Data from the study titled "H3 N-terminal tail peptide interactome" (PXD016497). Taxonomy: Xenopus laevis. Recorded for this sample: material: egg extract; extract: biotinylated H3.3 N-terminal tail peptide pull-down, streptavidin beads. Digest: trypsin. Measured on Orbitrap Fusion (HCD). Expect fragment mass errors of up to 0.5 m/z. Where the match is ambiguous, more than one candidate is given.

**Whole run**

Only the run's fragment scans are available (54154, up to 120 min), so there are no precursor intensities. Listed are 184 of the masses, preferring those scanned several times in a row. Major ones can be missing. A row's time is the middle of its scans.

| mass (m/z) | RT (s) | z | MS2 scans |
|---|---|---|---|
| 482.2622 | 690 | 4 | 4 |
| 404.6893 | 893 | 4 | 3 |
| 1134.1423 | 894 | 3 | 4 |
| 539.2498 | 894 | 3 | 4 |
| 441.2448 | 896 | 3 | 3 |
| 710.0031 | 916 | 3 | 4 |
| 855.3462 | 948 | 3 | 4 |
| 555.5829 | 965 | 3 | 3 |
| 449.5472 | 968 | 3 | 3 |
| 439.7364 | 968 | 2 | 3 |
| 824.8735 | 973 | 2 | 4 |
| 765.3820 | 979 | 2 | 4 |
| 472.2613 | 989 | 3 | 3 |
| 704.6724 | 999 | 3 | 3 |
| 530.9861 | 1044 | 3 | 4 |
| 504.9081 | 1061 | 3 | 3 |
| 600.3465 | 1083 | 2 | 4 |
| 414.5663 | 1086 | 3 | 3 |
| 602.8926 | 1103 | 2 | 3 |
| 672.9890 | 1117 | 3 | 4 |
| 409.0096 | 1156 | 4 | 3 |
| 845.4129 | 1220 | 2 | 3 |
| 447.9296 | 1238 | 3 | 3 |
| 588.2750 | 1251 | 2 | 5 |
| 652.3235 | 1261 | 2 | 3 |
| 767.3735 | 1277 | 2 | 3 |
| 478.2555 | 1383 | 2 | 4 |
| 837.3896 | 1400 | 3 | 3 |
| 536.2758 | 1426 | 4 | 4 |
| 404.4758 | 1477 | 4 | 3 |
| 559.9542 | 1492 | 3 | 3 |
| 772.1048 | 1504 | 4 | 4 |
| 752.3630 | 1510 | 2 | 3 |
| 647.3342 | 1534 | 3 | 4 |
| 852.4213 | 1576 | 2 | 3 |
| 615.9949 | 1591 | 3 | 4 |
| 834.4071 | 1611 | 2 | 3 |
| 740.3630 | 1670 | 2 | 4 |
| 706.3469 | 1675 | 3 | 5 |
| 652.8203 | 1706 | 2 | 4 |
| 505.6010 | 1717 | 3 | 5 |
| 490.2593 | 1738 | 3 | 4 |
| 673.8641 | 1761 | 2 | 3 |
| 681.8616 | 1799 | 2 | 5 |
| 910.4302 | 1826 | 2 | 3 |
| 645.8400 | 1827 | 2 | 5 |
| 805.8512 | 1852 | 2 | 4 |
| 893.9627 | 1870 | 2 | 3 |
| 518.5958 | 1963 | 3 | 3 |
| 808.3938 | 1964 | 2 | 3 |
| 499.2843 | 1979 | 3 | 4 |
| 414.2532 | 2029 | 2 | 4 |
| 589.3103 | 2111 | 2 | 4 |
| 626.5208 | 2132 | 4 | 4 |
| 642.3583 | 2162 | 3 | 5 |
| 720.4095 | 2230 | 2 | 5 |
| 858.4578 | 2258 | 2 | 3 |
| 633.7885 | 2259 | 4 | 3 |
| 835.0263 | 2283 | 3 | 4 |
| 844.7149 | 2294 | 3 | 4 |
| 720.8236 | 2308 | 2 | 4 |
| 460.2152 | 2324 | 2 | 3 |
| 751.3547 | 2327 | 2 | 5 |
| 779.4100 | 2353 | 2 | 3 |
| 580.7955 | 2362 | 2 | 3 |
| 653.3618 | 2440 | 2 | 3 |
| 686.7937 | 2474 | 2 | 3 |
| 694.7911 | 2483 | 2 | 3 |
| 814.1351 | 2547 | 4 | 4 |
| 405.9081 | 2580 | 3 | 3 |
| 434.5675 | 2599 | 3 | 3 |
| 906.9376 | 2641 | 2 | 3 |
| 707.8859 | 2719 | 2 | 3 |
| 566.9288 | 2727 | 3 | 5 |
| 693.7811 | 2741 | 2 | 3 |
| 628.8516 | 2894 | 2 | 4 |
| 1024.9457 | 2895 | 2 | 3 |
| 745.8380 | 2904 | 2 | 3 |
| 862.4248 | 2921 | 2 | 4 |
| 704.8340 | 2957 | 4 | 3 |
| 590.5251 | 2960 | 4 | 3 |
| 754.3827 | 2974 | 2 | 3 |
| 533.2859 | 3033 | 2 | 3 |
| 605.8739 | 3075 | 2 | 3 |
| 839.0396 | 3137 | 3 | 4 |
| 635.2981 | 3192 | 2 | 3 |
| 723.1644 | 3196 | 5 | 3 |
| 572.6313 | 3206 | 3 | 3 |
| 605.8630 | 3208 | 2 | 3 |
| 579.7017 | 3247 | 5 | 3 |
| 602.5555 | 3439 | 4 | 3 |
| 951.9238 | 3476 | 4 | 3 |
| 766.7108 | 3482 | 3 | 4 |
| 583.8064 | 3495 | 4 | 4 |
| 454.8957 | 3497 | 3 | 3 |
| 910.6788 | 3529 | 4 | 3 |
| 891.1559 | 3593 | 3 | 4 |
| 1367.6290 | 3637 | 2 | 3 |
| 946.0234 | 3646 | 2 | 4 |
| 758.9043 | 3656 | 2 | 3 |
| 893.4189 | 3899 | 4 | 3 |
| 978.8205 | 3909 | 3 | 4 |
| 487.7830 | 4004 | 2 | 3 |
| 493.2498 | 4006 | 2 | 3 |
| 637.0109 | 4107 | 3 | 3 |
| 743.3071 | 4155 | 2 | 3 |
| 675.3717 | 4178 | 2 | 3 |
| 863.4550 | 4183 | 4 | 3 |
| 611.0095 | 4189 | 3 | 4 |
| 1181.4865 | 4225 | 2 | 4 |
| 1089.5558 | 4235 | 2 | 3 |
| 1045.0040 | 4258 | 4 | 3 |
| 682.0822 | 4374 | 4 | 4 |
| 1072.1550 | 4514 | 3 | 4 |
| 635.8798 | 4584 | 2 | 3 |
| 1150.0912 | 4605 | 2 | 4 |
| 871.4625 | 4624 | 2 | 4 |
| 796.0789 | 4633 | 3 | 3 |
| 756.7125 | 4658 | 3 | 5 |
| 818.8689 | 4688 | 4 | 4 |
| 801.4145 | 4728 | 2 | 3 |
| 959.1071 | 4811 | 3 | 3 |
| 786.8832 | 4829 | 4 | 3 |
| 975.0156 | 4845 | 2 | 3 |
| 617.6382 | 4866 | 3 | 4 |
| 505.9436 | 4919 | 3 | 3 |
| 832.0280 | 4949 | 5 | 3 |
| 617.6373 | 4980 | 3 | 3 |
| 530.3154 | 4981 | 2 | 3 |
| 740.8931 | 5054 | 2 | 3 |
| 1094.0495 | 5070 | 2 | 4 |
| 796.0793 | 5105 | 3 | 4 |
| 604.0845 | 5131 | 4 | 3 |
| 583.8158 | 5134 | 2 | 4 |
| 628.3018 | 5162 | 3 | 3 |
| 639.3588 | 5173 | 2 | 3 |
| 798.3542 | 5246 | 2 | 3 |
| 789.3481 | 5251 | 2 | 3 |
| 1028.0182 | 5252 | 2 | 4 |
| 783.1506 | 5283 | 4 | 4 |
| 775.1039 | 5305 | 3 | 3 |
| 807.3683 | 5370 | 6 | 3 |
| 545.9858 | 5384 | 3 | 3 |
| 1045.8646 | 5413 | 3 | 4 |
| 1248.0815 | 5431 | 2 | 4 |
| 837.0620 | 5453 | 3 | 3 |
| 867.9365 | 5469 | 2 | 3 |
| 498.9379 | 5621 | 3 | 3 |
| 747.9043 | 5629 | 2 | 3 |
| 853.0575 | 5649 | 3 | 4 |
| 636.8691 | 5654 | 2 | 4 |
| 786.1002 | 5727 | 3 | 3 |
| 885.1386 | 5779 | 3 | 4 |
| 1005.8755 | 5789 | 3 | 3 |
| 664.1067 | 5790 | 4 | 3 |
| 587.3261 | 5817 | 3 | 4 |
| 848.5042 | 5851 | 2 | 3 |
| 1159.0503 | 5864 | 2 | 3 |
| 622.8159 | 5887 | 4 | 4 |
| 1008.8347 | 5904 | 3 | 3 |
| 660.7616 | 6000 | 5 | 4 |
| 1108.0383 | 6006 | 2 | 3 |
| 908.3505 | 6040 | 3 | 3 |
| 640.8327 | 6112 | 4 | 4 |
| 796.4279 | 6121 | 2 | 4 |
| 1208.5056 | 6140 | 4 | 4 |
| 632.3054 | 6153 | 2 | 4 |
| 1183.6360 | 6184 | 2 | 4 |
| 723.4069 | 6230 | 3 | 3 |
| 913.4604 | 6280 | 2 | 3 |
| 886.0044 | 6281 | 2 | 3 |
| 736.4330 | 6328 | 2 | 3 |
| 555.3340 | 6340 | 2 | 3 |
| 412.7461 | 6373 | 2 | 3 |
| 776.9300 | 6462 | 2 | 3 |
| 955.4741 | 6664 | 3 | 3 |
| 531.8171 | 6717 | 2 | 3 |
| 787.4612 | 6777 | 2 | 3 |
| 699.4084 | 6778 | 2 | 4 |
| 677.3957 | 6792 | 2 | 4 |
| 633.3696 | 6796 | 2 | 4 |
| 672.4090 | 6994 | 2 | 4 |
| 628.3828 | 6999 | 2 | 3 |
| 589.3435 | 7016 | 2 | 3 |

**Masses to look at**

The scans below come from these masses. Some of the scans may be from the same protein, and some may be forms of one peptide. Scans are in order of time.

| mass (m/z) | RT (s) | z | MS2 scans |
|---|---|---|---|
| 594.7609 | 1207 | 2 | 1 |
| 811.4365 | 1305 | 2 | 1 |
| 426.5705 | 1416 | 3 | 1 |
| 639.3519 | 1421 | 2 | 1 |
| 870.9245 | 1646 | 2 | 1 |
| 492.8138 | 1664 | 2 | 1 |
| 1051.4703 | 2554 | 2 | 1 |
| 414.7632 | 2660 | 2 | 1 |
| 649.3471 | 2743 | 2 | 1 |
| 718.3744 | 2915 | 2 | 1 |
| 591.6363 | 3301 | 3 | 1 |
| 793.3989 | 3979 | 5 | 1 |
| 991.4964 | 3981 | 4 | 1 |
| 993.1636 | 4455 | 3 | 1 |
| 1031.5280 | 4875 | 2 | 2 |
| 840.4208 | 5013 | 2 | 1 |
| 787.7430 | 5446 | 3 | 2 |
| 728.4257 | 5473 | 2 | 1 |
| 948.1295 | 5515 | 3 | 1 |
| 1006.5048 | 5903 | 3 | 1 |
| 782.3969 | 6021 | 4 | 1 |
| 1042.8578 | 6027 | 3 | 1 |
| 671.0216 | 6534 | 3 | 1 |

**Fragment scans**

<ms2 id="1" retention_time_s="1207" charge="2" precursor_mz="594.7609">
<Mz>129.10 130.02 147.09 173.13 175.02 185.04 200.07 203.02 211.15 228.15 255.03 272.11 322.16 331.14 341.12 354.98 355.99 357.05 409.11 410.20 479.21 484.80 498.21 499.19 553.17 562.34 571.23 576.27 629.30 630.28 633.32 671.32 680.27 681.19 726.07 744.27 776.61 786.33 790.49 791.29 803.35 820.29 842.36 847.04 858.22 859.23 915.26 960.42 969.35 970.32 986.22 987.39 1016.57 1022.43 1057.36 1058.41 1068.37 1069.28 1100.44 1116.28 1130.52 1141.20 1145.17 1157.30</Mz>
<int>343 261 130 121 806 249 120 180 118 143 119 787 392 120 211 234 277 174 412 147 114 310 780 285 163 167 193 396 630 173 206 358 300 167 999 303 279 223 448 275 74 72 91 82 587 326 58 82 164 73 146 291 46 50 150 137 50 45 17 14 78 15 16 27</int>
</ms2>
Leading candidate: MAQNDMPEPR
Probability correct: 0.99
Explained peaks:
| m/z | ion |
|---|---|
| 175.02 | y1 or a2 |
| 185.04 | b2-H2O |
| 203.02 | b2 |
| 255.03 | y2-NH3 |
| 272.11 | y2 |
| 331.14 | b3 |
| 498.21 | y4 |
| 499.19 | y4 13C |
| 629.30 | y5 |
| 630.28 | y5 13C |
| 744.27 | y6 |
| 858.22 | y7 |
| 859.23 | y7 13C |
| 969.35 | y8-NH3 |
| 970.32 | y8-NH3 13C |
| 1057.36 | y9 |

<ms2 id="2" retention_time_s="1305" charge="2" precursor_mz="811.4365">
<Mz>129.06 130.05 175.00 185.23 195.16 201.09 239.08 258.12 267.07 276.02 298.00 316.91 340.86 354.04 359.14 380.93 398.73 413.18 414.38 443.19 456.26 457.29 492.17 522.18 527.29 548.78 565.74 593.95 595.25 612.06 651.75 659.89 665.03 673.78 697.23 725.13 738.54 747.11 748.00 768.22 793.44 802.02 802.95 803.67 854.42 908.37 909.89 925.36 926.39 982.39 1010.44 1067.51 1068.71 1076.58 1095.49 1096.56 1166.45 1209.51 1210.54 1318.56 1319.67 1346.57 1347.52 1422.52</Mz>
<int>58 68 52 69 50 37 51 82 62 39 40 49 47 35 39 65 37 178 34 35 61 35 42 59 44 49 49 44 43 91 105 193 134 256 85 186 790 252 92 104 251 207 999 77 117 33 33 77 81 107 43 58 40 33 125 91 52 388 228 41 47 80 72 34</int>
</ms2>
Leading candidate: AIRDGVIEAGINHEK
Probability correct: 0.99
Explained peaks:
| m/z | ion |
|---|---|
| 129.06 | y1-H2O |
| 130.05 | y1-NH3 |
| 276.02 | y2 |
| 413.18 | y3 |
| 456.26 | b4 |
| 595.25 | b6-NH3 |
| 612.06 | b6 |
| 673.78 | b13++ |
| 697.23 | y6 |
| 738.54 | b14++ |
| 768.22 | y7 |
| 854.42 | b8 |
| 908.37 | b9-NH3 |
| 925.36 | b9 |
| 982.39 | b10 |
| 1010.44 | y9 |
| 1067.51 | a11 |
| 1095.49 | b11 |
| 1096.56 | b11 13C |
| 1166.45 | y11 |
| 1209.51 | b12 |
| 1210.54 | b12 13C |
| 1318.56 | a13 |
| 1346.57 | b13 |
| 1347.52 | b13 13C |

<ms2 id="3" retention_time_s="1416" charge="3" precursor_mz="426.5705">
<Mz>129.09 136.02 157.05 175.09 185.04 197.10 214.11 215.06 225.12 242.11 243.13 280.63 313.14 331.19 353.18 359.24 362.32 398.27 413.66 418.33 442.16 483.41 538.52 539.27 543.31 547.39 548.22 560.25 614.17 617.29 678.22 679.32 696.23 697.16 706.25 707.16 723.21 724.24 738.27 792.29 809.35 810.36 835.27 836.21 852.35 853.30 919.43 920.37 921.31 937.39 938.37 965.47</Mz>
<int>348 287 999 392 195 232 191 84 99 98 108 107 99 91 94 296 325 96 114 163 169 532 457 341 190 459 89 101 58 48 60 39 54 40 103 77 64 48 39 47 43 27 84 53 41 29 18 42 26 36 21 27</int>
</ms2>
Leading candidate: AIQLEYTGARR
Probability correct: 0.99
Explained peaks:
| m/z | ion |
|---|---|
| 136.02 | immonium Y |
| 157.05 | a2 or y1-H2O |
| 175.09 | y1 |
| 185.04 | b2 |
| 242.11 | y6+++ |
| 280.63 | y5++ |
| 313.14 | b3 |
| 331.19 | y2 |
| 353.18 | y6-H2O++ |
| 362.32 | y6++ |
| 398.27 | a4 |
| 442.16 | y4-NH3 |
| 483.41 | y8++ |
| 543.31 | b10-H2O++ or y5-NH3 |
| 547.39 | y9++ |
| 560.25 | y5 |
| 706.25 | y6-NH3 |
| 723.21 | y6 |
| 835.27 | y7-NH3 |
| 836.21 | y7-NH3 13C |
| 852.35 | y7 |
| 965.47 | y8 |

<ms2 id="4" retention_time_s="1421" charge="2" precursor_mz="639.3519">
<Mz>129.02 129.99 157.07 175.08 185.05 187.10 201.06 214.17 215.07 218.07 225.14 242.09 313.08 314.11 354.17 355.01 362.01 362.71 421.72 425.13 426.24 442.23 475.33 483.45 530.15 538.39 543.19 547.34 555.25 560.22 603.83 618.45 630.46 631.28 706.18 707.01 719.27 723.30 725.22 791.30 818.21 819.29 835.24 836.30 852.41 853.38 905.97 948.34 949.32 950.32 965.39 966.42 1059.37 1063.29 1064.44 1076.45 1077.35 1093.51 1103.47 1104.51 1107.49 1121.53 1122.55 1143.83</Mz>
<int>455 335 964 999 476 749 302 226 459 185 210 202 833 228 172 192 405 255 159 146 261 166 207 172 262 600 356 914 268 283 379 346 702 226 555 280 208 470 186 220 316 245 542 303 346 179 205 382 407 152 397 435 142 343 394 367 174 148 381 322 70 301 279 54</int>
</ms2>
Same neutral mass as scan 3, at another charge and at about the same time. The peaks in common include scan 3's b3, y1, y5, y6, y7, y8, y8++ and y9++.
Leading candidate: AIQLEYTGARR
Probability correct: 0.99
Explained peaks:
| m/z | ion |
|---|---|
| 157.07 | a2 |
| 175.08 | y1 |
| 185.05 | b2 |
| 313.08 | b3 |
| 426.24 | b4 |
| 442.23 | y4-NH3 |
| 483.45 | y8++ |
| 547.34 | y9++ |
| 555.25 | b5 |
| 560.22 | y5 |
| 603.83 | y10++ |
| 630.46 | p-H2O++ |
| 723.30 | y6 |
| 791.30 | a7 |
| 852.41 | y7 |
| 853.38 | y7 13C |
| 965.39 | y8 |
| 1093.51 | y9 |
| 1103.47 | b10 |
| 1104.51 | b10 13C |

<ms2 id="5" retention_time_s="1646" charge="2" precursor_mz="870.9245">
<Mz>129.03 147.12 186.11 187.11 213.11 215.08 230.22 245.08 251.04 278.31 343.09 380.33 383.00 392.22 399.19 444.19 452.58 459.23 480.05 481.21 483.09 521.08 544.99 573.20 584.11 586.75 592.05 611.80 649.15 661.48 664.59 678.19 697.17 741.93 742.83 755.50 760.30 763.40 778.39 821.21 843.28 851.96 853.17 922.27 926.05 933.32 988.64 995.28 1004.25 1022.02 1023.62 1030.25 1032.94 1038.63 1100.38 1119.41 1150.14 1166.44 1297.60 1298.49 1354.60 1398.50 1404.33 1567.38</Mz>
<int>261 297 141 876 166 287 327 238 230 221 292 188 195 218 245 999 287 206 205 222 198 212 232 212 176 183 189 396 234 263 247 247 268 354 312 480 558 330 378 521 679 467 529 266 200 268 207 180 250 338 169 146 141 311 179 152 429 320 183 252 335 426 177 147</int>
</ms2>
Leading candidate: TLQTMQNFQKENMK
Probability correct: 0.99
Explained peaks:
| m/z | ion |
|---|---|
| 129.03 | y1-H2O |
| 147.12 | y1 |
| 187.11 | a2 |
| 215.08 | b2 |
| 278.31 | y2 |
| 343.09 | b3 |
| 392.22 | y3 |
| 444.19 | b4 |
| 521.08 | y4 |
| 584.11 | y9++ |
| 649.15 | y5 |
| 1038.63 | y8 |
| 1166.44 | y9 |
| 1297.60 | y10 |
| 1398.50 | y11 |

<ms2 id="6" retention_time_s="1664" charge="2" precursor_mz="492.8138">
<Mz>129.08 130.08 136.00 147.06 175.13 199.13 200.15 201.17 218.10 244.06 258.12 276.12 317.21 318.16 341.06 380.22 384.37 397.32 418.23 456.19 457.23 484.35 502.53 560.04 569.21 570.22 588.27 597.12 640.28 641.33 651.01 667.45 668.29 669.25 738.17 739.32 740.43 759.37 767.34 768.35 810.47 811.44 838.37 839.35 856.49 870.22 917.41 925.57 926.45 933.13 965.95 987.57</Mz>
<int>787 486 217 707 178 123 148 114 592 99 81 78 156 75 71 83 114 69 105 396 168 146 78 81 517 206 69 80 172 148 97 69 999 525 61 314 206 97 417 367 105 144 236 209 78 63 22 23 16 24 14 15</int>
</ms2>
Leading candidate: RALDLVVAK
Probability correct: 0.95
Explained peaks:
| m/z | ion |
|---|---|
| 129.08 | a1 |
| 147.06 | y1 |
| 200.15 | a2 or y2-H2O |
| 218.10 | y2 |
| 276.12 | b5-H2O++ |
| 317.21 | y3 |
| 341.06 | b3 |
| 384.37 | b7++ |
| 456.19 | b4 |
| 457.23 | b4 13C |
| 569.21 | b5 |
| 570.22 | b5 13C |
| 668.29 | b6 |
| 669.25 | b6 13C |
| 767.34 | b7 |
| 810.47 | y8-H2O or a8 |
| 811.44 | y8-NH3 |
| 838.37 | b8 |

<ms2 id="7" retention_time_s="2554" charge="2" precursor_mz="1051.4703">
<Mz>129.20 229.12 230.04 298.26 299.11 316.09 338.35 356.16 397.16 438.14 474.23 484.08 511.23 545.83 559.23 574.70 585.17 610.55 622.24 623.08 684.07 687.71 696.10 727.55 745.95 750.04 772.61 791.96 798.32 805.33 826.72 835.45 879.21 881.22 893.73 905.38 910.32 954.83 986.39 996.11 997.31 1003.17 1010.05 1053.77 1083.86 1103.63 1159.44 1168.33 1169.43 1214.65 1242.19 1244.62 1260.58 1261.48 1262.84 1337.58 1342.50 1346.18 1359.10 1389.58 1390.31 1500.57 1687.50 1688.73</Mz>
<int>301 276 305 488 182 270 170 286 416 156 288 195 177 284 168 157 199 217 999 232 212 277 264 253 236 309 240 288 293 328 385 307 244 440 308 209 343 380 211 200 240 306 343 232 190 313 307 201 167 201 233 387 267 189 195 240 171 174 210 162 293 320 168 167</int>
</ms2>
Leading candidate: NNSVGLQETYDGSDPSYQK
Probability correct: 0.99
Explained peaks:
| m/z | ion |
|---|---|
| 229.12 | b2 |
| 316.09 | b3 |
| 397.16 | b4-H2O |
| 438.14 | y3 |
| 585.17 | b6 |
| 622.24 | y5 |
| 623.08 | y5 13C |
| 696.10 | b7-NH3 |
| 881.22 | y8 |
| 893.73 | y16++ |
| 1159.44 | y10 |
| 1260.58 | y11 or b12-H2O |
| 1337.58 | a13 |
| 1389.58 | y12 |
| 1687.50 | y15 |

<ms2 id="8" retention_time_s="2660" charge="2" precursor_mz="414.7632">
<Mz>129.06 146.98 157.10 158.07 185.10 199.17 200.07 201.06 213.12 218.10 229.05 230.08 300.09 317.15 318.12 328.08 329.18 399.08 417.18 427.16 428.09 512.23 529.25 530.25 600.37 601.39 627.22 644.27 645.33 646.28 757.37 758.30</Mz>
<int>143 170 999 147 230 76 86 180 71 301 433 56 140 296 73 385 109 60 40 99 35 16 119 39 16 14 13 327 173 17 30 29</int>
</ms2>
Against scan 6, this peptide measures about 156.10 Da lighter. Recurring here: that scan's y1, y2 and y3. Moved by the same mass: scan 6's b3 to 185.10 (b2 here), b4 to 300.09 (b3 here), b6 to 512.23 (b5 here).
Leading candidate: ALDLVVAK
Probability correct: 0.99
Explained peaks:
| m/z | ion |
|---|---|
| 129.06 | y1-H2O |
| 146.98 | y1 |
| 157.10 | a2 |
| 185.10 | b2 |
| 200.07 | y2-H2O |
| 201.06 | y2-NH3 |
| 218.10 | y2 |
| 300.09 | b3 |
| 317.15 | y3 |
| 399.08 | y4-NH3 |
| 512.23 | b5 |
| 529.25 | y5 |
| 530.25 | y5 13C |
| 644.27 | y6 |
| 645.33 | y6 13C |
| 757.37 | y7 |

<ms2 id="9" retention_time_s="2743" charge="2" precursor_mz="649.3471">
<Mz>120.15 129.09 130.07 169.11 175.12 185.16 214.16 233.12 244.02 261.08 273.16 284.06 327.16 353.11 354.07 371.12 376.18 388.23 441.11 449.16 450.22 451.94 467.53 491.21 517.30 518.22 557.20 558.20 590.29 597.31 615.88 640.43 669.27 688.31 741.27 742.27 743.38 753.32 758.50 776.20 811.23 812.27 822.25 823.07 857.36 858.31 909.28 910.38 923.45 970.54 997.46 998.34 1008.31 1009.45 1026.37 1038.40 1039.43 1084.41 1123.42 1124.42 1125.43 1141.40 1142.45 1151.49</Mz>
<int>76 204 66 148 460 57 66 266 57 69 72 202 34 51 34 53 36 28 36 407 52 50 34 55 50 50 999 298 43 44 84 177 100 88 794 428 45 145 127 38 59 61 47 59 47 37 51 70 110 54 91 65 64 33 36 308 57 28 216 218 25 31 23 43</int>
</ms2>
Leading candidate: (+42.01)-AGLSVRDPAVDR
Probability correct: 0.98
Explained peaks:
| m/z | ion |
|---|---|
| 175.12 | y1 |
| 284.06 | b3 |
| 353.11 | b4-H2O |
| 557.20 | y5 |
| 558.20 | y5 13C |
| 640.43 | p-H2O++ |
| 741.27 | b7 |
| 742.27 | b7 13C |
| 811.23 | y7-NH3 |
| 910.38 | y8-NH3 |
| 997.46 | y9-NH3 |
| 998.34 | y9-NH3 13C |
| 1008.31 | b10 |
| 1009.45 | b10 13C |
| 1123.42 | b11 |

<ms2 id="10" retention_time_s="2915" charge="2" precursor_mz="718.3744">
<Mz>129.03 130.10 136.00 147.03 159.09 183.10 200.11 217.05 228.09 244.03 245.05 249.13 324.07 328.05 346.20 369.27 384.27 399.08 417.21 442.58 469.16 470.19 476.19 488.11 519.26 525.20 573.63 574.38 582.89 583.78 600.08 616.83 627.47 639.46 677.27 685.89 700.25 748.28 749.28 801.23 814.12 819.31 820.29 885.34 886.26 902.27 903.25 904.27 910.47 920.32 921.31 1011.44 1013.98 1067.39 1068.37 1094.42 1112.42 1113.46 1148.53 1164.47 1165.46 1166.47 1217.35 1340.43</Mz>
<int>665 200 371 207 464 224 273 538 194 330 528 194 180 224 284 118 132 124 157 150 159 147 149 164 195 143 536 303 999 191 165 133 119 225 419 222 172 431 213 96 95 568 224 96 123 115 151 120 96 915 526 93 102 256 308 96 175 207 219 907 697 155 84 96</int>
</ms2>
Leading candidate: SALPFTAASASSTPK
Probability correct: 0.99
Explained peaks:
| m/z | ion |
|---|---|
| 129.03 | y1-H2O |
| 147.03 | y1 |
| 159.09 | b2 |
| 244.03 | y2 or a3 |
| 328.05 | y3-NH3 |
| 488.11 | a5 |
| 519.26 | y5 |
| 582.89 | y12++ |
| 639.46 | y13++ |
| 677.27 | y7 |
| 748.28 | y8 |
| 749.28 | y8 13C |
| 819.31 | y9 |
| 820.29 | y9 13C |
| 920.32 | y10 |
| 921.31 | y10 13C |
| 1067.39 | y11 |
| 1164.47 | y12 |
| 1165.46 | y12 13C |

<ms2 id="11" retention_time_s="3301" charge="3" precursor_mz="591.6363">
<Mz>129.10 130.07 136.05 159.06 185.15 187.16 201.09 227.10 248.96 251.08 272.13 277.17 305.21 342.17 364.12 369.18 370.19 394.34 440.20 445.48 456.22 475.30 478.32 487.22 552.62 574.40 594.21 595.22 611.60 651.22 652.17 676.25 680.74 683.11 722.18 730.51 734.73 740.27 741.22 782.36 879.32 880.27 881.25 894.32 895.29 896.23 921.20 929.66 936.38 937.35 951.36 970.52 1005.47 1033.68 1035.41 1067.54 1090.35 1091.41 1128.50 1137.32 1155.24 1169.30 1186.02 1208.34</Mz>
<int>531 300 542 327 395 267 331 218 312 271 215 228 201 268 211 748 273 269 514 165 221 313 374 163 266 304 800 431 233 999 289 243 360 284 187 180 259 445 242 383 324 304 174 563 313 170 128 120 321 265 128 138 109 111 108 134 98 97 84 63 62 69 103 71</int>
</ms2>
Leading candidate: VPVAGMQGPGPMGPQPPR
Probability correct: 0.99
Explained peaks:
| m/z | ion |
|---|---|
| 185.15 | y3++ |
| 272.13 | y2 |
| 342.17 | b7++ |
| 369.18 | y3 |
| 440.20 | y8++ |
| 487.22 | b11-H2O++ |
| 552.62 | b12-H2O++ |
| 594.21 | y5 |
| 651.22 | y6 |
| 652.17 | y6 13C |
| 683.11 | b7 |
| 722.18 | b8-H2O |
| 740.27 | b8 |
| 741.22 | b8 13C |
| 782.36 | y7 |
| 879.32 | y8 |
| 894.32 | b10 |
| 895.29 | b10 13C |
| 936.38 | y9 |
| 1090.35 | y11 |

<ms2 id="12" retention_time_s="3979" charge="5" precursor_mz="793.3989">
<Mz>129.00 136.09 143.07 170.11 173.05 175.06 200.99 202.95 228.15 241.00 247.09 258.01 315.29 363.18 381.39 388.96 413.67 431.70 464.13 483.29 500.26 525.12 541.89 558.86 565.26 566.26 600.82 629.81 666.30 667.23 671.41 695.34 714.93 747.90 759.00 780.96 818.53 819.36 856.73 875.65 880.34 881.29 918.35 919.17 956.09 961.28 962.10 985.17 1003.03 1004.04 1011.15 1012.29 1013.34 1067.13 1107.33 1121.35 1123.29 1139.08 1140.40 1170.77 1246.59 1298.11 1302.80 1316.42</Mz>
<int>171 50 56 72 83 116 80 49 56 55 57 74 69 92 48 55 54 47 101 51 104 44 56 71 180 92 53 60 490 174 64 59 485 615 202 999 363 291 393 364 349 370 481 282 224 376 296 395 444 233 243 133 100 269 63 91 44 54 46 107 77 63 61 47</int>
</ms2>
Leading candidate: TFRTERPVNSAAVSPIYDHVVLGGGQEAMDVTTTSTR
Probability correct: 0.99
Explained peaks:
| m/z | ion |
|---|---|
| 136.09 | immonium Y |
| 175.06 | y1 |
| 258.01 | y2-H2O |
| 363.18 | y3 |
| 464.13 | y4 |
| 541.89 | y10++ |
| 565.26 | y5 |
| 666.30 | y6 |
| 667.23 | y6 13C |
| 714.93 | b19+++ |
| 747.90 | b20+++ |
| 759.00 | b14++ |
| 780.96 | b21+++ |
| 818.53 | b22+++ |
| 856.73 | b24+++ |
| 875.65 | b25+++ |
| 880.34 | y8 |
| 918.35 | b26+++ |
| 961.28 | b27+++ |
| 985.17 | b28+++ |
| 1003.03 | b18++ |
| 1011.15 | y9 |
| 1012.29 | y9 13C |
| 1067.13 | b30+++ |
| 1121.35 | b20++ |
| 1170.77 | b21++ |
| 1246.59 | b23-H2O++ |

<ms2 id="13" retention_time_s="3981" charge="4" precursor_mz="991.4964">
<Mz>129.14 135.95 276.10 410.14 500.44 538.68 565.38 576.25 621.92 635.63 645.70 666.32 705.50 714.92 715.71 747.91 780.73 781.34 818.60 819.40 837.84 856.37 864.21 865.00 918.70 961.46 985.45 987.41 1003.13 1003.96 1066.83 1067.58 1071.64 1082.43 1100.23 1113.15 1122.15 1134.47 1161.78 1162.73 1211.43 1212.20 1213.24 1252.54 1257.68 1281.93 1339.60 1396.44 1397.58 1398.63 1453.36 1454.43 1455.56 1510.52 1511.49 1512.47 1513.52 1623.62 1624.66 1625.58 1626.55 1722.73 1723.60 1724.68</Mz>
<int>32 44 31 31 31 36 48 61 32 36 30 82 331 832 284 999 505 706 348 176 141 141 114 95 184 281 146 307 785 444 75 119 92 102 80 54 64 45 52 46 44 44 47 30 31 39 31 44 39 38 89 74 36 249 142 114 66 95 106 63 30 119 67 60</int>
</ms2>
The same neutral mass as scan 12, in a different charge state and at about the same time. Recurring here: scan 12's b18++, b19+++, b20+++, b21+++, b22+++, b24+++, b27+++ and y6.
Leading candidate: TFRTERPVNSAAVSPIYDHVVLGGGQEAMDVTTTSTR
Probability correct: 0.98
Explained peaks:
| m/z | ion |
|---|---|
| 135.95 | immonium Y |
| 276.10 | y2 |
| 666.32 | y6 |
| 714.92 | b19+++ |
| 747.91 | b20+++ |
| 780.73 | b21+++ |
| 818.60 | b22+++ |
| 856.37 | b24+++ |
| 864.21 | b16++ |
| 961.46 | b27+++ |
| 987.41 | b8 |
| 1003.13 | b18++ |
| 1071.64 | b19++ |
| 1082.43 | y10 |
| 1211.43 | y11 |
| 1339.60 | y12 |
| 1396.44 | y13 |
| 1397.58 | y13 13C |
| 1453.36 | y14 |
| 1454.43 | y14 13C |
| 1510.52 | y15 |
| 1511.49 | y15 13C |
| 1623.62 | y16 |
| 1624.66 | y16 13C |
| 1722.73 | y17 |
| 1723.60 | y17 13C |

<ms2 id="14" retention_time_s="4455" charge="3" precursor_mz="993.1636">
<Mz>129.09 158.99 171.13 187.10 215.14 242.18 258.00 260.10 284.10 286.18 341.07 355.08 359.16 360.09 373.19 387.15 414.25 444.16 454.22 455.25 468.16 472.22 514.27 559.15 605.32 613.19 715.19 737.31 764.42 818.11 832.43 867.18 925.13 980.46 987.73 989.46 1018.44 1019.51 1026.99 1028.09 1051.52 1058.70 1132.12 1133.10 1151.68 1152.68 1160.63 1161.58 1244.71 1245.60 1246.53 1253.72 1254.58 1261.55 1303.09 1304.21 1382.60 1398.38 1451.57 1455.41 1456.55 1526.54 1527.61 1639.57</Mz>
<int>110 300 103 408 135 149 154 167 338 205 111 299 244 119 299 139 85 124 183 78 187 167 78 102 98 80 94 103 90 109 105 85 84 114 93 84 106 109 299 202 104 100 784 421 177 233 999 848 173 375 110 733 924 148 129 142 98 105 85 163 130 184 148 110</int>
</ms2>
Leading candidate: ITSAVWGPLGENIIAGHENGELNHYSAK
Probability correct: 0.99
Explained peaks:
| m/z | ion |
|---|---|
| 129.09 | y1-H2O |
| 158.99 | immonium W |
| 187.10 | a2 |
| 215.14 | b2 |
| 284.10 | b3-H2O |
| 355.08 | b4-H2O |
| 373.19 | b4 |
| 444.16 | a5 |
| 454.22 | b5-H2O |
| 468.16 | y4 |
| 472.22 | b5 |
| 605.32 | y5 |
| 613.19 | b12++ |
| 715.19 | b7 |
| 832.43 | y7 |
| 980.46 | b19++ |
| 989.46 | y18-H2O++ |
| 1018.44 | y9 |
| 1026.99 | y19++ |
| 1132.12 | y21++ |
| 1151.68 | y22-H2O++ |
| 1160.63 | y22++ |
| 1253.72 | y23++ |
| 1261.55 | y11 |
| 1303.09 | y24++ |
| 1382.60 | y26++ |
| 1398.38 | y12 |
| 1451.57 | b14 |
| 1455.41 | y13 |
| 1456.55 | y13 13C |
| 1526.54 | y14 |
| 1527.61 | y14 13C |
| 1639.57 | y15 |

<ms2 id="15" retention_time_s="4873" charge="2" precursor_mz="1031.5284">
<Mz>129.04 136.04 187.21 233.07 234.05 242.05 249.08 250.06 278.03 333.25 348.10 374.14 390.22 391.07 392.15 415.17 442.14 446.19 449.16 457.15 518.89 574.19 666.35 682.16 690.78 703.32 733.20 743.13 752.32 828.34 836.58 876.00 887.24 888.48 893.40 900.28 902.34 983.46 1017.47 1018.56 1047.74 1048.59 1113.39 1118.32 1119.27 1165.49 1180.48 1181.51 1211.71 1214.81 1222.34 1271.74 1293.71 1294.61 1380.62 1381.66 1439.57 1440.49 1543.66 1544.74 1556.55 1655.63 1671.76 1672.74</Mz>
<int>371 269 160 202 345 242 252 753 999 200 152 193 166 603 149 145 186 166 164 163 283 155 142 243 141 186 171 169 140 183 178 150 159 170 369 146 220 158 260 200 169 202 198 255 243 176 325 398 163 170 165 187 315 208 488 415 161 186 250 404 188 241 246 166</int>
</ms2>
Leading candidate: NYLQYSLYDQAEKLVSK
Probability correct: 0.99
Explained peaks:
| m/z | ion |
|---|---|
| 129.04 | y1-H2O |
| 136.04 | immonium Y |
| 234.05 | y2 |
| 250.06 | a2 |
| 278.03 | b2 |
| 333.25 | y3 |
| 374.14 | b3-NH3 |
| 391.07 | b3 |
| 392.15 | b3 13C |
| 446.19 | y4 |
| 574.19 | y5 |
| 682.16 | b5 |
| 690.78 | y12++ |
| 703.32 | y6 |
| 752.32 | b6-NH3 |
| 836.58 | y14++ |
| 893.40 | y15++ |
| 902.34 | y8 |
| 1017.47 | y9 |
| 1018.56 | y9 13C |
| 1180.48 | y10 |
| 1293.71 | y11 |
| 1294.61 | y11 13C |
| 1380.62 | y12 |
| 1381.66 | y12 13C |
| 1543.66 | y13 |
| 1671.76 | y14 |
| 1672.74 | y14 13C |

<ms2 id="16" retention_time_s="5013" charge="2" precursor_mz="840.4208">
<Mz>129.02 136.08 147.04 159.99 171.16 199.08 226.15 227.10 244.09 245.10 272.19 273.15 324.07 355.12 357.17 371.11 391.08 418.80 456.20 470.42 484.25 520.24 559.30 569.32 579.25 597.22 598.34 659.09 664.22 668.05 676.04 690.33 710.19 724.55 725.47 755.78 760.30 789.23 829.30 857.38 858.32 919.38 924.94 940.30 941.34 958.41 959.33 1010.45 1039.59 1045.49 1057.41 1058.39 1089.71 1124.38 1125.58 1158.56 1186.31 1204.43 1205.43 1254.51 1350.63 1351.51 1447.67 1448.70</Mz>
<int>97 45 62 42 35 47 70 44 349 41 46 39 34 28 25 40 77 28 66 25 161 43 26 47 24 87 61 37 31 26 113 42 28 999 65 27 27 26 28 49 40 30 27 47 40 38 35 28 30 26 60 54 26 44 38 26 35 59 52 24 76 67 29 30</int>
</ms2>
Leading candidate: MTPPEGYDVVTVFPK
Probability correct: 0.98
Explained peaks:
| m/z | ion |
|---|---|
| 129.02 | y1-H2O |
| 136.08 | immonium Y |
| 147.04 | y1 |
| 226.15 | y2-H2O |
| 244.09 | y2 |
| 391.08 | y3 |
| 676.04 | y12++ |
| 690.33 | y6 |
| 724.55 | y13++ |
| 1350.63 | y12 |
| 1351.51 | y12 13C |
| 1447.67 | y13 |
| 1448.70 | y13 13C |

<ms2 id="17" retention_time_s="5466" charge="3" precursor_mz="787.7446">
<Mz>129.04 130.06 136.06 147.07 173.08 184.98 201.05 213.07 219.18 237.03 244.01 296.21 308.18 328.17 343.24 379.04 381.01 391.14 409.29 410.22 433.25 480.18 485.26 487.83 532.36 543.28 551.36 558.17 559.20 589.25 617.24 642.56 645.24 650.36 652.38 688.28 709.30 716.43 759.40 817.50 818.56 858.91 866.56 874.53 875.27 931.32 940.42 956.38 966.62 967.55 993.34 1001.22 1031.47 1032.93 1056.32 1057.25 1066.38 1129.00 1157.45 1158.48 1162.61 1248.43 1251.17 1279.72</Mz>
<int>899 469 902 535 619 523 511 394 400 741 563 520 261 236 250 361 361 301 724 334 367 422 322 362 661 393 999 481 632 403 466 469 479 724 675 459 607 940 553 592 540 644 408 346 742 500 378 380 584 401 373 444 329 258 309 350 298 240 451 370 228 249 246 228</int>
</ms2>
Leading candidate: SIVGKRDQFSEQQVNISPSNK
Probability correct: 0.95
Explained peaks:
| m/z | ion |
|---|---|
| 147.07 | y1 |
| 173.08 | a2 |
| 201.05 | b2 |
| 485.26 | b5 |
| 532.36 | y5 |
| 558.17 | y10++ |
| 645.24 | y6 |
| 688.28 | b12++ or y18+++ |
| 759.40 | y7 |
| 858.91 | b15++ |
| 1031.47 | b9 or y18++ |
| 1129.00 | y20-H2O++ or y20-NH3++ |

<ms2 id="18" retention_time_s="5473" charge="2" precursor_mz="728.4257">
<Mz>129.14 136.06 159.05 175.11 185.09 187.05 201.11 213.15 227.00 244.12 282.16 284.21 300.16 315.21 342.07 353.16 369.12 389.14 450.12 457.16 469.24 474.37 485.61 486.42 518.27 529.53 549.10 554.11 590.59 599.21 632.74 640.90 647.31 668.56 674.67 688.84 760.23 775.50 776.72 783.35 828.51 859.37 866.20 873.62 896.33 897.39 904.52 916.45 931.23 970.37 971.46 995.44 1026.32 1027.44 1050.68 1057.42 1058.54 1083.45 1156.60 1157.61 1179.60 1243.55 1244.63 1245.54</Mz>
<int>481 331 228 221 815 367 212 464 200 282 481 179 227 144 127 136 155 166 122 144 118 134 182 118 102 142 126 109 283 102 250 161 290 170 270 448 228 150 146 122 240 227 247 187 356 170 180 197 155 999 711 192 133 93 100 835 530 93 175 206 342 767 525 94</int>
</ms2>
Leading candidate: VLSVSPLLEETLR
Probability correct: 0.99
Explained peaks:
| m/z | ion |
|---|---|
| 175.11 | y1 |
| 185.09 | a2 |
| 213.15 | b2 |
| 282.16 | b3-H2O |
| 300.16 | b3 |
| 389.14 | y3 |
| 485.61 | y8++ |
| 518.27 | y4 |
| 647.31 | y5 |
| 760.23 | y6 |
| 970.37 | y8 |
| 971.46 | y8 13C |
| 1057.42 | y9 |
| 1058.54 | y9 13C |
| 1156.60 | y10 |
| 1243.55 | y11 |
| 1244.63 | y11 13C |

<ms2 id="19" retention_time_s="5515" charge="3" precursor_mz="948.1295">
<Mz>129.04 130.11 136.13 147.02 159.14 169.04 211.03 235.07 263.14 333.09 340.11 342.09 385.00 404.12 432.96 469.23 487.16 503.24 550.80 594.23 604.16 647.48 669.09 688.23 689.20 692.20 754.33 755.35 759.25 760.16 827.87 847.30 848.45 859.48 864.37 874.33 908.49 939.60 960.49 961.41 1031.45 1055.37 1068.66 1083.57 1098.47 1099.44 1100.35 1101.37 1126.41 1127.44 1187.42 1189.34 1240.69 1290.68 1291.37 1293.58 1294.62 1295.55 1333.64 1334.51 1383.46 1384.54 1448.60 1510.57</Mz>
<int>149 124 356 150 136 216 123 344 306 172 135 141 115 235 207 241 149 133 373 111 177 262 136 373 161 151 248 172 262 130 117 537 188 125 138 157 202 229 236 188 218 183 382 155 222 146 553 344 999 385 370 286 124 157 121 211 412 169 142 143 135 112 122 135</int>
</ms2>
Leading candidate: SLGTGAPIIESPYGDPVSPEDAPESISR at M+1
Probability correct: 0.90
Explained peaks:
| m/z | ion |
|---|---|
| 136.13 | immonium Y |
| 487.16 | b6 |
| 550.80 | y10++ |
| 594.23 | y11++ |
| 688.23 | y6 |
| 689.20 | y6 13C |
| 692.20 | y13++ |
| 759.25 | y7 |
| 760.16 | y7 13C |
| 827.87 | b17++ |
| 874.33 | y8 |
| 908.49 | y17++ |
| 1068.66 | b22-H2O++ |
| 1100.35 | y10 |
| 1101.37 | y10 13C |
| 1126.41 | b23++ |
| 1187.42 | y11 |
| 1290.68 | b26++ |
| 1334.51 | b27++ |
| 1383.46 | y13 |
| 1384.54 | y13 13C |

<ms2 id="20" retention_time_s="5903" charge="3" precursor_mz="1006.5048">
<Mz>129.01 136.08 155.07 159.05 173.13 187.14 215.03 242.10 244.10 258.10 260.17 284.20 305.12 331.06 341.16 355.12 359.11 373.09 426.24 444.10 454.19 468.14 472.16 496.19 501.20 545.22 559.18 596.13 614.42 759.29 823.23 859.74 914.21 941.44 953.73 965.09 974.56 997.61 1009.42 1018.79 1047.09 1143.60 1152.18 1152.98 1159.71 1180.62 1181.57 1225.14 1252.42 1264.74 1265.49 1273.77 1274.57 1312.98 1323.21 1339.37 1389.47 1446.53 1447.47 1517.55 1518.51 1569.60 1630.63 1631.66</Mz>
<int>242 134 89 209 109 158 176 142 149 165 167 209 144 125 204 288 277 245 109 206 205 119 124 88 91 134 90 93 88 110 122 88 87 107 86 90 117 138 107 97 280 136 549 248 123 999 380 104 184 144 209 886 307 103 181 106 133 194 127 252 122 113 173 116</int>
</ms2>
Leading candidate: ITSAVWGPLGEYIIAGHENGELNQYSAK
Probability correct: 0.99
Explained peaks:
| m/z | ion |
|---|---|
| 129.01 | y1-H2O |
| 136.08 | immonium Y |
| 159.05 | immonium W |
| 187.14 | b4++ or a2 |
| 215.03 | b2 |
| 305.12 | y3 |
| 355.12 | b4-H2O |
| 373.09 | b4 |
| 454.19 | b5-H2O |
| 468.14 | y4 |
| 472.16 | b5 |
| 596.13 | y5 |
| 759.29 | y14++ |
| 823.23 | y7 |
| 953.73 | y17++ |
| 1009.42 | y9 |
| 1018.79 | y18++ |
| 1047.09 | y19++ |
| 1152.18 | y21++ |
| 1180.62 | y22++ |
| 1252.42 | y11 |
| 1273.77 | y23++ |
| 1323.21 | y24++ |
| 1389.47 | y12 |
| 1446.53 | y13 |
| 1447.47 | y13 13C |
| 1517.55 | y14 |
| 1518.51 | y14 13C |
| 1630.63 | y15 |
| 1631.66 | y15 13C |

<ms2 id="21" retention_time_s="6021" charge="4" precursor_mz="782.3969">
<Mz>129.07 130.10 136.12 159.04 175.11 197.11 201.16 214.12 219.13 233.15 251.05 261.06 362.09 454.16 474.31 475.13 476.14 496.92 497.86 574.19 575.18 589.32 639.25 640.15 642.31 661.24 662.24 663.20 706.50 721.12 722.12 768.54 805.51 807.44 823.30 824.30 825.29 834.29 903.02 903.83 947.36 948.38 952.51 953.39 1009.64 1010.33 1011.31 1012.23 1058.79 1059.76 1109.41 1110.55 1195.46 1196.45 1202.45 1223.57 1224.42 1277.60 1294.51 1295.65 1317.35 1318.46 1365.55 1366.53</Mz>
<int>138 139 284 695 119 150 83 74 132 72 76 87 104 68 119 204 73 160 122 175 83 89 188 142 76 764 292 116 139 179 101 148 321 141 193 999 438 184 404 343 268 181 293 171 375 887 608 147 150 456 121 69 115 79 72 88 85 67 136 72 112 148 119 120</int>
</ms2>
Leading candidate: YNRDGDLLFTVAKDPVVNVWYSVNGER
Probability correct: 0.99
Explained peaks:
| m/z | ion |
|---|---|
| 159.04 | immonium W |
| 175.11 | y1 |
| 261.06 | b2-NH3 |
| 474.31 | b8++ |
| 475.13 | y4 |
| 476.14 | y4 13C |
| 574.19 | y5 |
| 575.18 | y5 13C |
| 661.24 | y6 |
| 662.24 | y6 13C |
| 706.50 | b19+++ |
| 721.12 | b6 |
| 722.12 | b6 13C |
| 768.54 | b20+++ |
| 824.30 | y7 |
| 825.29 | y7 13C |
| 834.29 | b7 |
| 903.02 | b16++ |
| 947.36 | b8 |
| 948.38 | b8 13C |
| 952.51 | b17++ |
| 1009.64 | b18++ |
| 1010.33 | y8 |
| 1011.31 | y8 13C |
| 1058.79 | b19++ |
| 1109.41 | y9 |
| 1110.55 | y9 13C |
| 1195.46 | b10 |
| 1196.45 | b10 13C |
| 1223.57 | y10 |
| 1224.42 | y10 13C |
| 1294.51 | b11 |
| 1295.65 | b11 13C |
| 1365.55 | b12 |
| 1366.53 | b12 13C |

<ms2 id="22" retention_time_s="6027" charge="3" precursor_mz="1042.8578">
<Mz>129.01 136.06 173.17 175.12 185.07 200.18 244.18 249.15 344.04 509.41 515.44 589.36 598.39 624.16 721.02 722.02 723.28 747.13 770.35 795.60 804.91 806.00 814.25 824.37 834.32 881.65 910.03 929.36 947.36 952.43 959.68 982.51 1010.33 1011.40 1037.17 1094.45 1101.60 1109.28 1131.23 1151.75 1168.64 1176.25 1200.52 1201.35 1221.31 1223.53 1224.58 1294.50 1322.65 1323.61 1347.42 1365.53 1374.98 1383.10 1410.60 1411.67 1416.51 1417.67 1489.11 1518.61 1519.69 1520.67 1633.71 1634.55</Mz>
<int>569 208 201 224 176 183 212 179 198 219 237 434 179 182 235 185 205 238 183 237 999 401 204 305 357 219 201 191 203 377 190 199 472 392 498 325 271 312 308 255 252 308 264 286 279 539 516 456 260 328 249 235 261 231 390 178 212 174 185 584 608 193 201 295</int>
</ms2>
The same neutral mass as scan 21, in a different charge state and at about the same time. The peaks in common include scan 21's b11, b12, b17++, y1, y7, y8, y9 and y10.
Leading candidate: YNRDGDLLFTVAKDPVVNVWYSVNGER
Probability correct: 0.99
Explained peaks:
| m/z | ion |
|---|---|
| 136.06 | immonium Y |
| 175.12 | y1 |
| 344.04 | y3-NH3 |
| 598.39 | b10++ |
| 747.13 | b13++ |
| 804.91 | b14++ |
| 824.37 | y7 |
| 834.32 | b7 |
| 881.65 | y15++ |
| 929.36 | b8-H2O |
| 947.36 | b8 |
| 952.43 | b17++ |
| 1010.33 | y8 |
| 1094.45 | b9 |
| 1109.28 | y9 |
| 1223.53 | y10 |
| 1224.58 | y10 13C |
| 1294.50 | b11 |
| 1322.65 | y11 |
| 1347.42 | y24++ |
| 1365.53 | b12 |
| 1518.61 | y13 |
| 1519.69 | y13 13C |
| 1633.71 | y14 |

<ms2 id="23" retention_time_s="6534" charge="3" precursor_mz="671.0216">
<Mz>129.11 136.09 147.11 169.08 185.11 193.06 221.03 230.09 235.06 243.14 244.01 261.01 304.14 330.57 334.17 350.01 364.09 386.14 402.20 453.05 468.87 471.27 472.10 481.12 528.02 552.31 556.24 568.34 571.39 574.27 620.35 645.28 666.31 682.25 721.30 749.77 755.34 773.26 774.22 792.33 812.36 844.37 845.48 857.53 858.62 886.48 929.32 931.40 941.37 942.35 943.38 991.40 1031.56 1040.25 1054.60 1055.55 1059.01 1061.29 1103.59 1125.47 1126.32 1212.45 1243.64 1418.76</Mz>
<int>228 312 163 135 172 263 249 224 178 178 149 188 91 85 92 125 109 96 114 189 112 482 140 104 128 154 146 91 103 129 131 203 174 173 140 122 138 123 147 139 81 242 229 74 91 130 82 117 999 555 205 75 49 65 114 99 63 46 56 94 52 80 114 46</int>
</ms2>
Leading candidate: GYIFLEYALPAQAQDAIK
Probability correct: 0.99
Explained peaks:
| m/z | ion |
|---|---|
| 129.11 | y1-H2O |
| 136.09 | immonium Y |
| 147.11 | y1 |
| 193.06 | a2 |
| 221.03 | b2 |
| 243.14 | y2-NH3 |
| 334.17 | b3 |
| 471.27 | y9++ |
| 481.12 | b4 |
| 528.02 | y10++ |
| 556.24 | y5-H2O |
| 574.27 | y5 |
| 645.28 | y6 |
| 755.34 | y7-H2O |
| 773.26 | y7 |
| 844.37 | y8 |
| 886.48 | b7 |
| 941.37 | y9 |
| 942.35 | y9 13C |
| 1054.60 | y10 |
| 1125.47 | y11 |
| 1126.32 | y11 13C |

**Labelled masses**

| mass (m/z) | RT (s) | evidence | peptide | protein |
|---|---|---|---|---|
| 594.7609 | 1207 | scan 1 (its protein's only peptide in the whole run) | MAQNDMPEPR | wasll.L (rests on one peptide) |
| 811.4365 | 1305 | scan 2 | AIRDGVIEAGINHEK | 26S proteasome non-ATPase regulatory subunit 3 (A0A974H2J6) |
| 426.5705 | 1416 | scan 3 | AIQLEYTGARR | 26S proteasome non-ATPase regulatory subunit 3 (A0A974H2J6) |
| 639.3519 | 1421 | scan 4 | AIQLEYTGARR | 26S proteasome non-ATPase regulatory subunit 3 (A0A974H2J6) |
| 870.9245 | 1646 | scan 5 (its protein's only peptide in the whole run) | TLQTMQNFQKENMK | chmp2b-a (or a close relative) (rests on one peptide) |
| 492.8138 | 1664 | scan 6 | RALDLVVAK | 26S proteasome non-ATPase regulatory subunit 3 (A0A974H2J6) |
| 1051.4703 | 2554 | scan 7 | NNSVGLQETYDGSDPSYQK | AT-rich interactive domain-containing protein 1A (A0A8J0UCR6) |
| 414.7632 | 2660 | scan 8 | ALDLVVAK | 26S proteasome non-ATPase regulatory subunit 3 (A0A974H2J6) |
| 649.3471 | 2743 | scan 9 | (+42.01)-AGLSVRDPAVDR | cstf2.L |
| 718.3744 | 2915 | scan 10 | SALPFTAASASSTPK | PDZ and LIM domain protein 1 (A0A8J0PSM3) |
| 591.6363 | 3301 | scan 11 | VPVAGMQGPGPMGPQPPR | cstf2.L |
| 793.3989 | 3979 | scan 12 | TFRTERPVNSAAVSPIYDHVVLGGGQEAMDVTTTSTR | eif3i |
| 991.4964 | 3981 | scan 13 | TFRTERPVNSAAVSPIYDHVVLGGGQEAMDVTTTSTR | eif3i |
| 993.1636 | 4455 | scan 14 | ITSAVWGPLGENIIAGHENGELNHYSAK | eif3i |
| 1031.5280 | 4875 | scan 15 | NYLQYSLYDQAEKLVSK | 26S proteasome non-ATPase regulatory subunit 3 (A0A974H2J6) |
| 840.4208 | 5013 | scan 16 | MTPPEGYDVVTVFPK | PDZ and LIM domain protein 1 (A0A8J0PSM3) |
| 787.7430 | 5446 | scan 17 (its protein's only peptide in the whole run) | SIVGKRDQFSEQQVNISPSNK | Ankyrin-3 isoform X1 (A0A8J1L9C2) (rests on one peptide) |
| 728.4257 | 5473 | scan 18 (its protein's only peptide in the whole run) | VLSVSPLLEETLR | Uncharacterized protein (A0A974CQY5) (rests on one peptide) |
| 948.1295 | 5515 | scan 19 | SLGTGAPIIESPYGDPVSPEDAPESISR at M+1 | cstf2.L |
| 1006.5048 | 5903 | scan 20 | ITSAVWGPLGEYIIAGHENGELNQYSAK | a variant or close relative of eif3i |
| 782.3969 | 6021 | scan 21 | YNRDGDLLFTVAKDPVVNVWYSVNGER | eif3i |
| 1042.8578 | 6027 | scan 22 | YNRDGDLLFTVAKDPVVNVWYSVNGER | eif3i |
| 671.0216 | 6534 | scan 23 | GYIFLEYALPAQAQDAIK | a variant or close relative of eif3b |

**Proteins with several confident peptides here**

- Scans 2, 3, 4, 6, 8 and 15: 5 peptides of 26S proteasome non-ATPase regulatory subunit 3 (XELAEV_18043155mg, A0A974H2J6). These scans cover residues 214-222, 270-286, 310-320 and 454-468 of its 547 residues.
- Scans 9, 11 and 19: 3 peptides of Cleavage stimulation factor, 3' pre-RNA, subunit 2 (cstf2.L, Q7ZYT8). These scans cover residues 2-13, 103-130 and 433-450 of its 518 residues.
- Scans 10 and 16: 2 peptides of PDZ and LIM domain protein 1 (XELAEV_18004505mg, A0A8J0PSM3). These scans cover residues 123-137 and 311-325 of its 325 residues.
- Scans 12, 13, 14, 20, 21 and 22: 4 peptides of Eukaryotic translation initiation factor 3 subunit I (eif3i, Q66J51) or of its close relatives.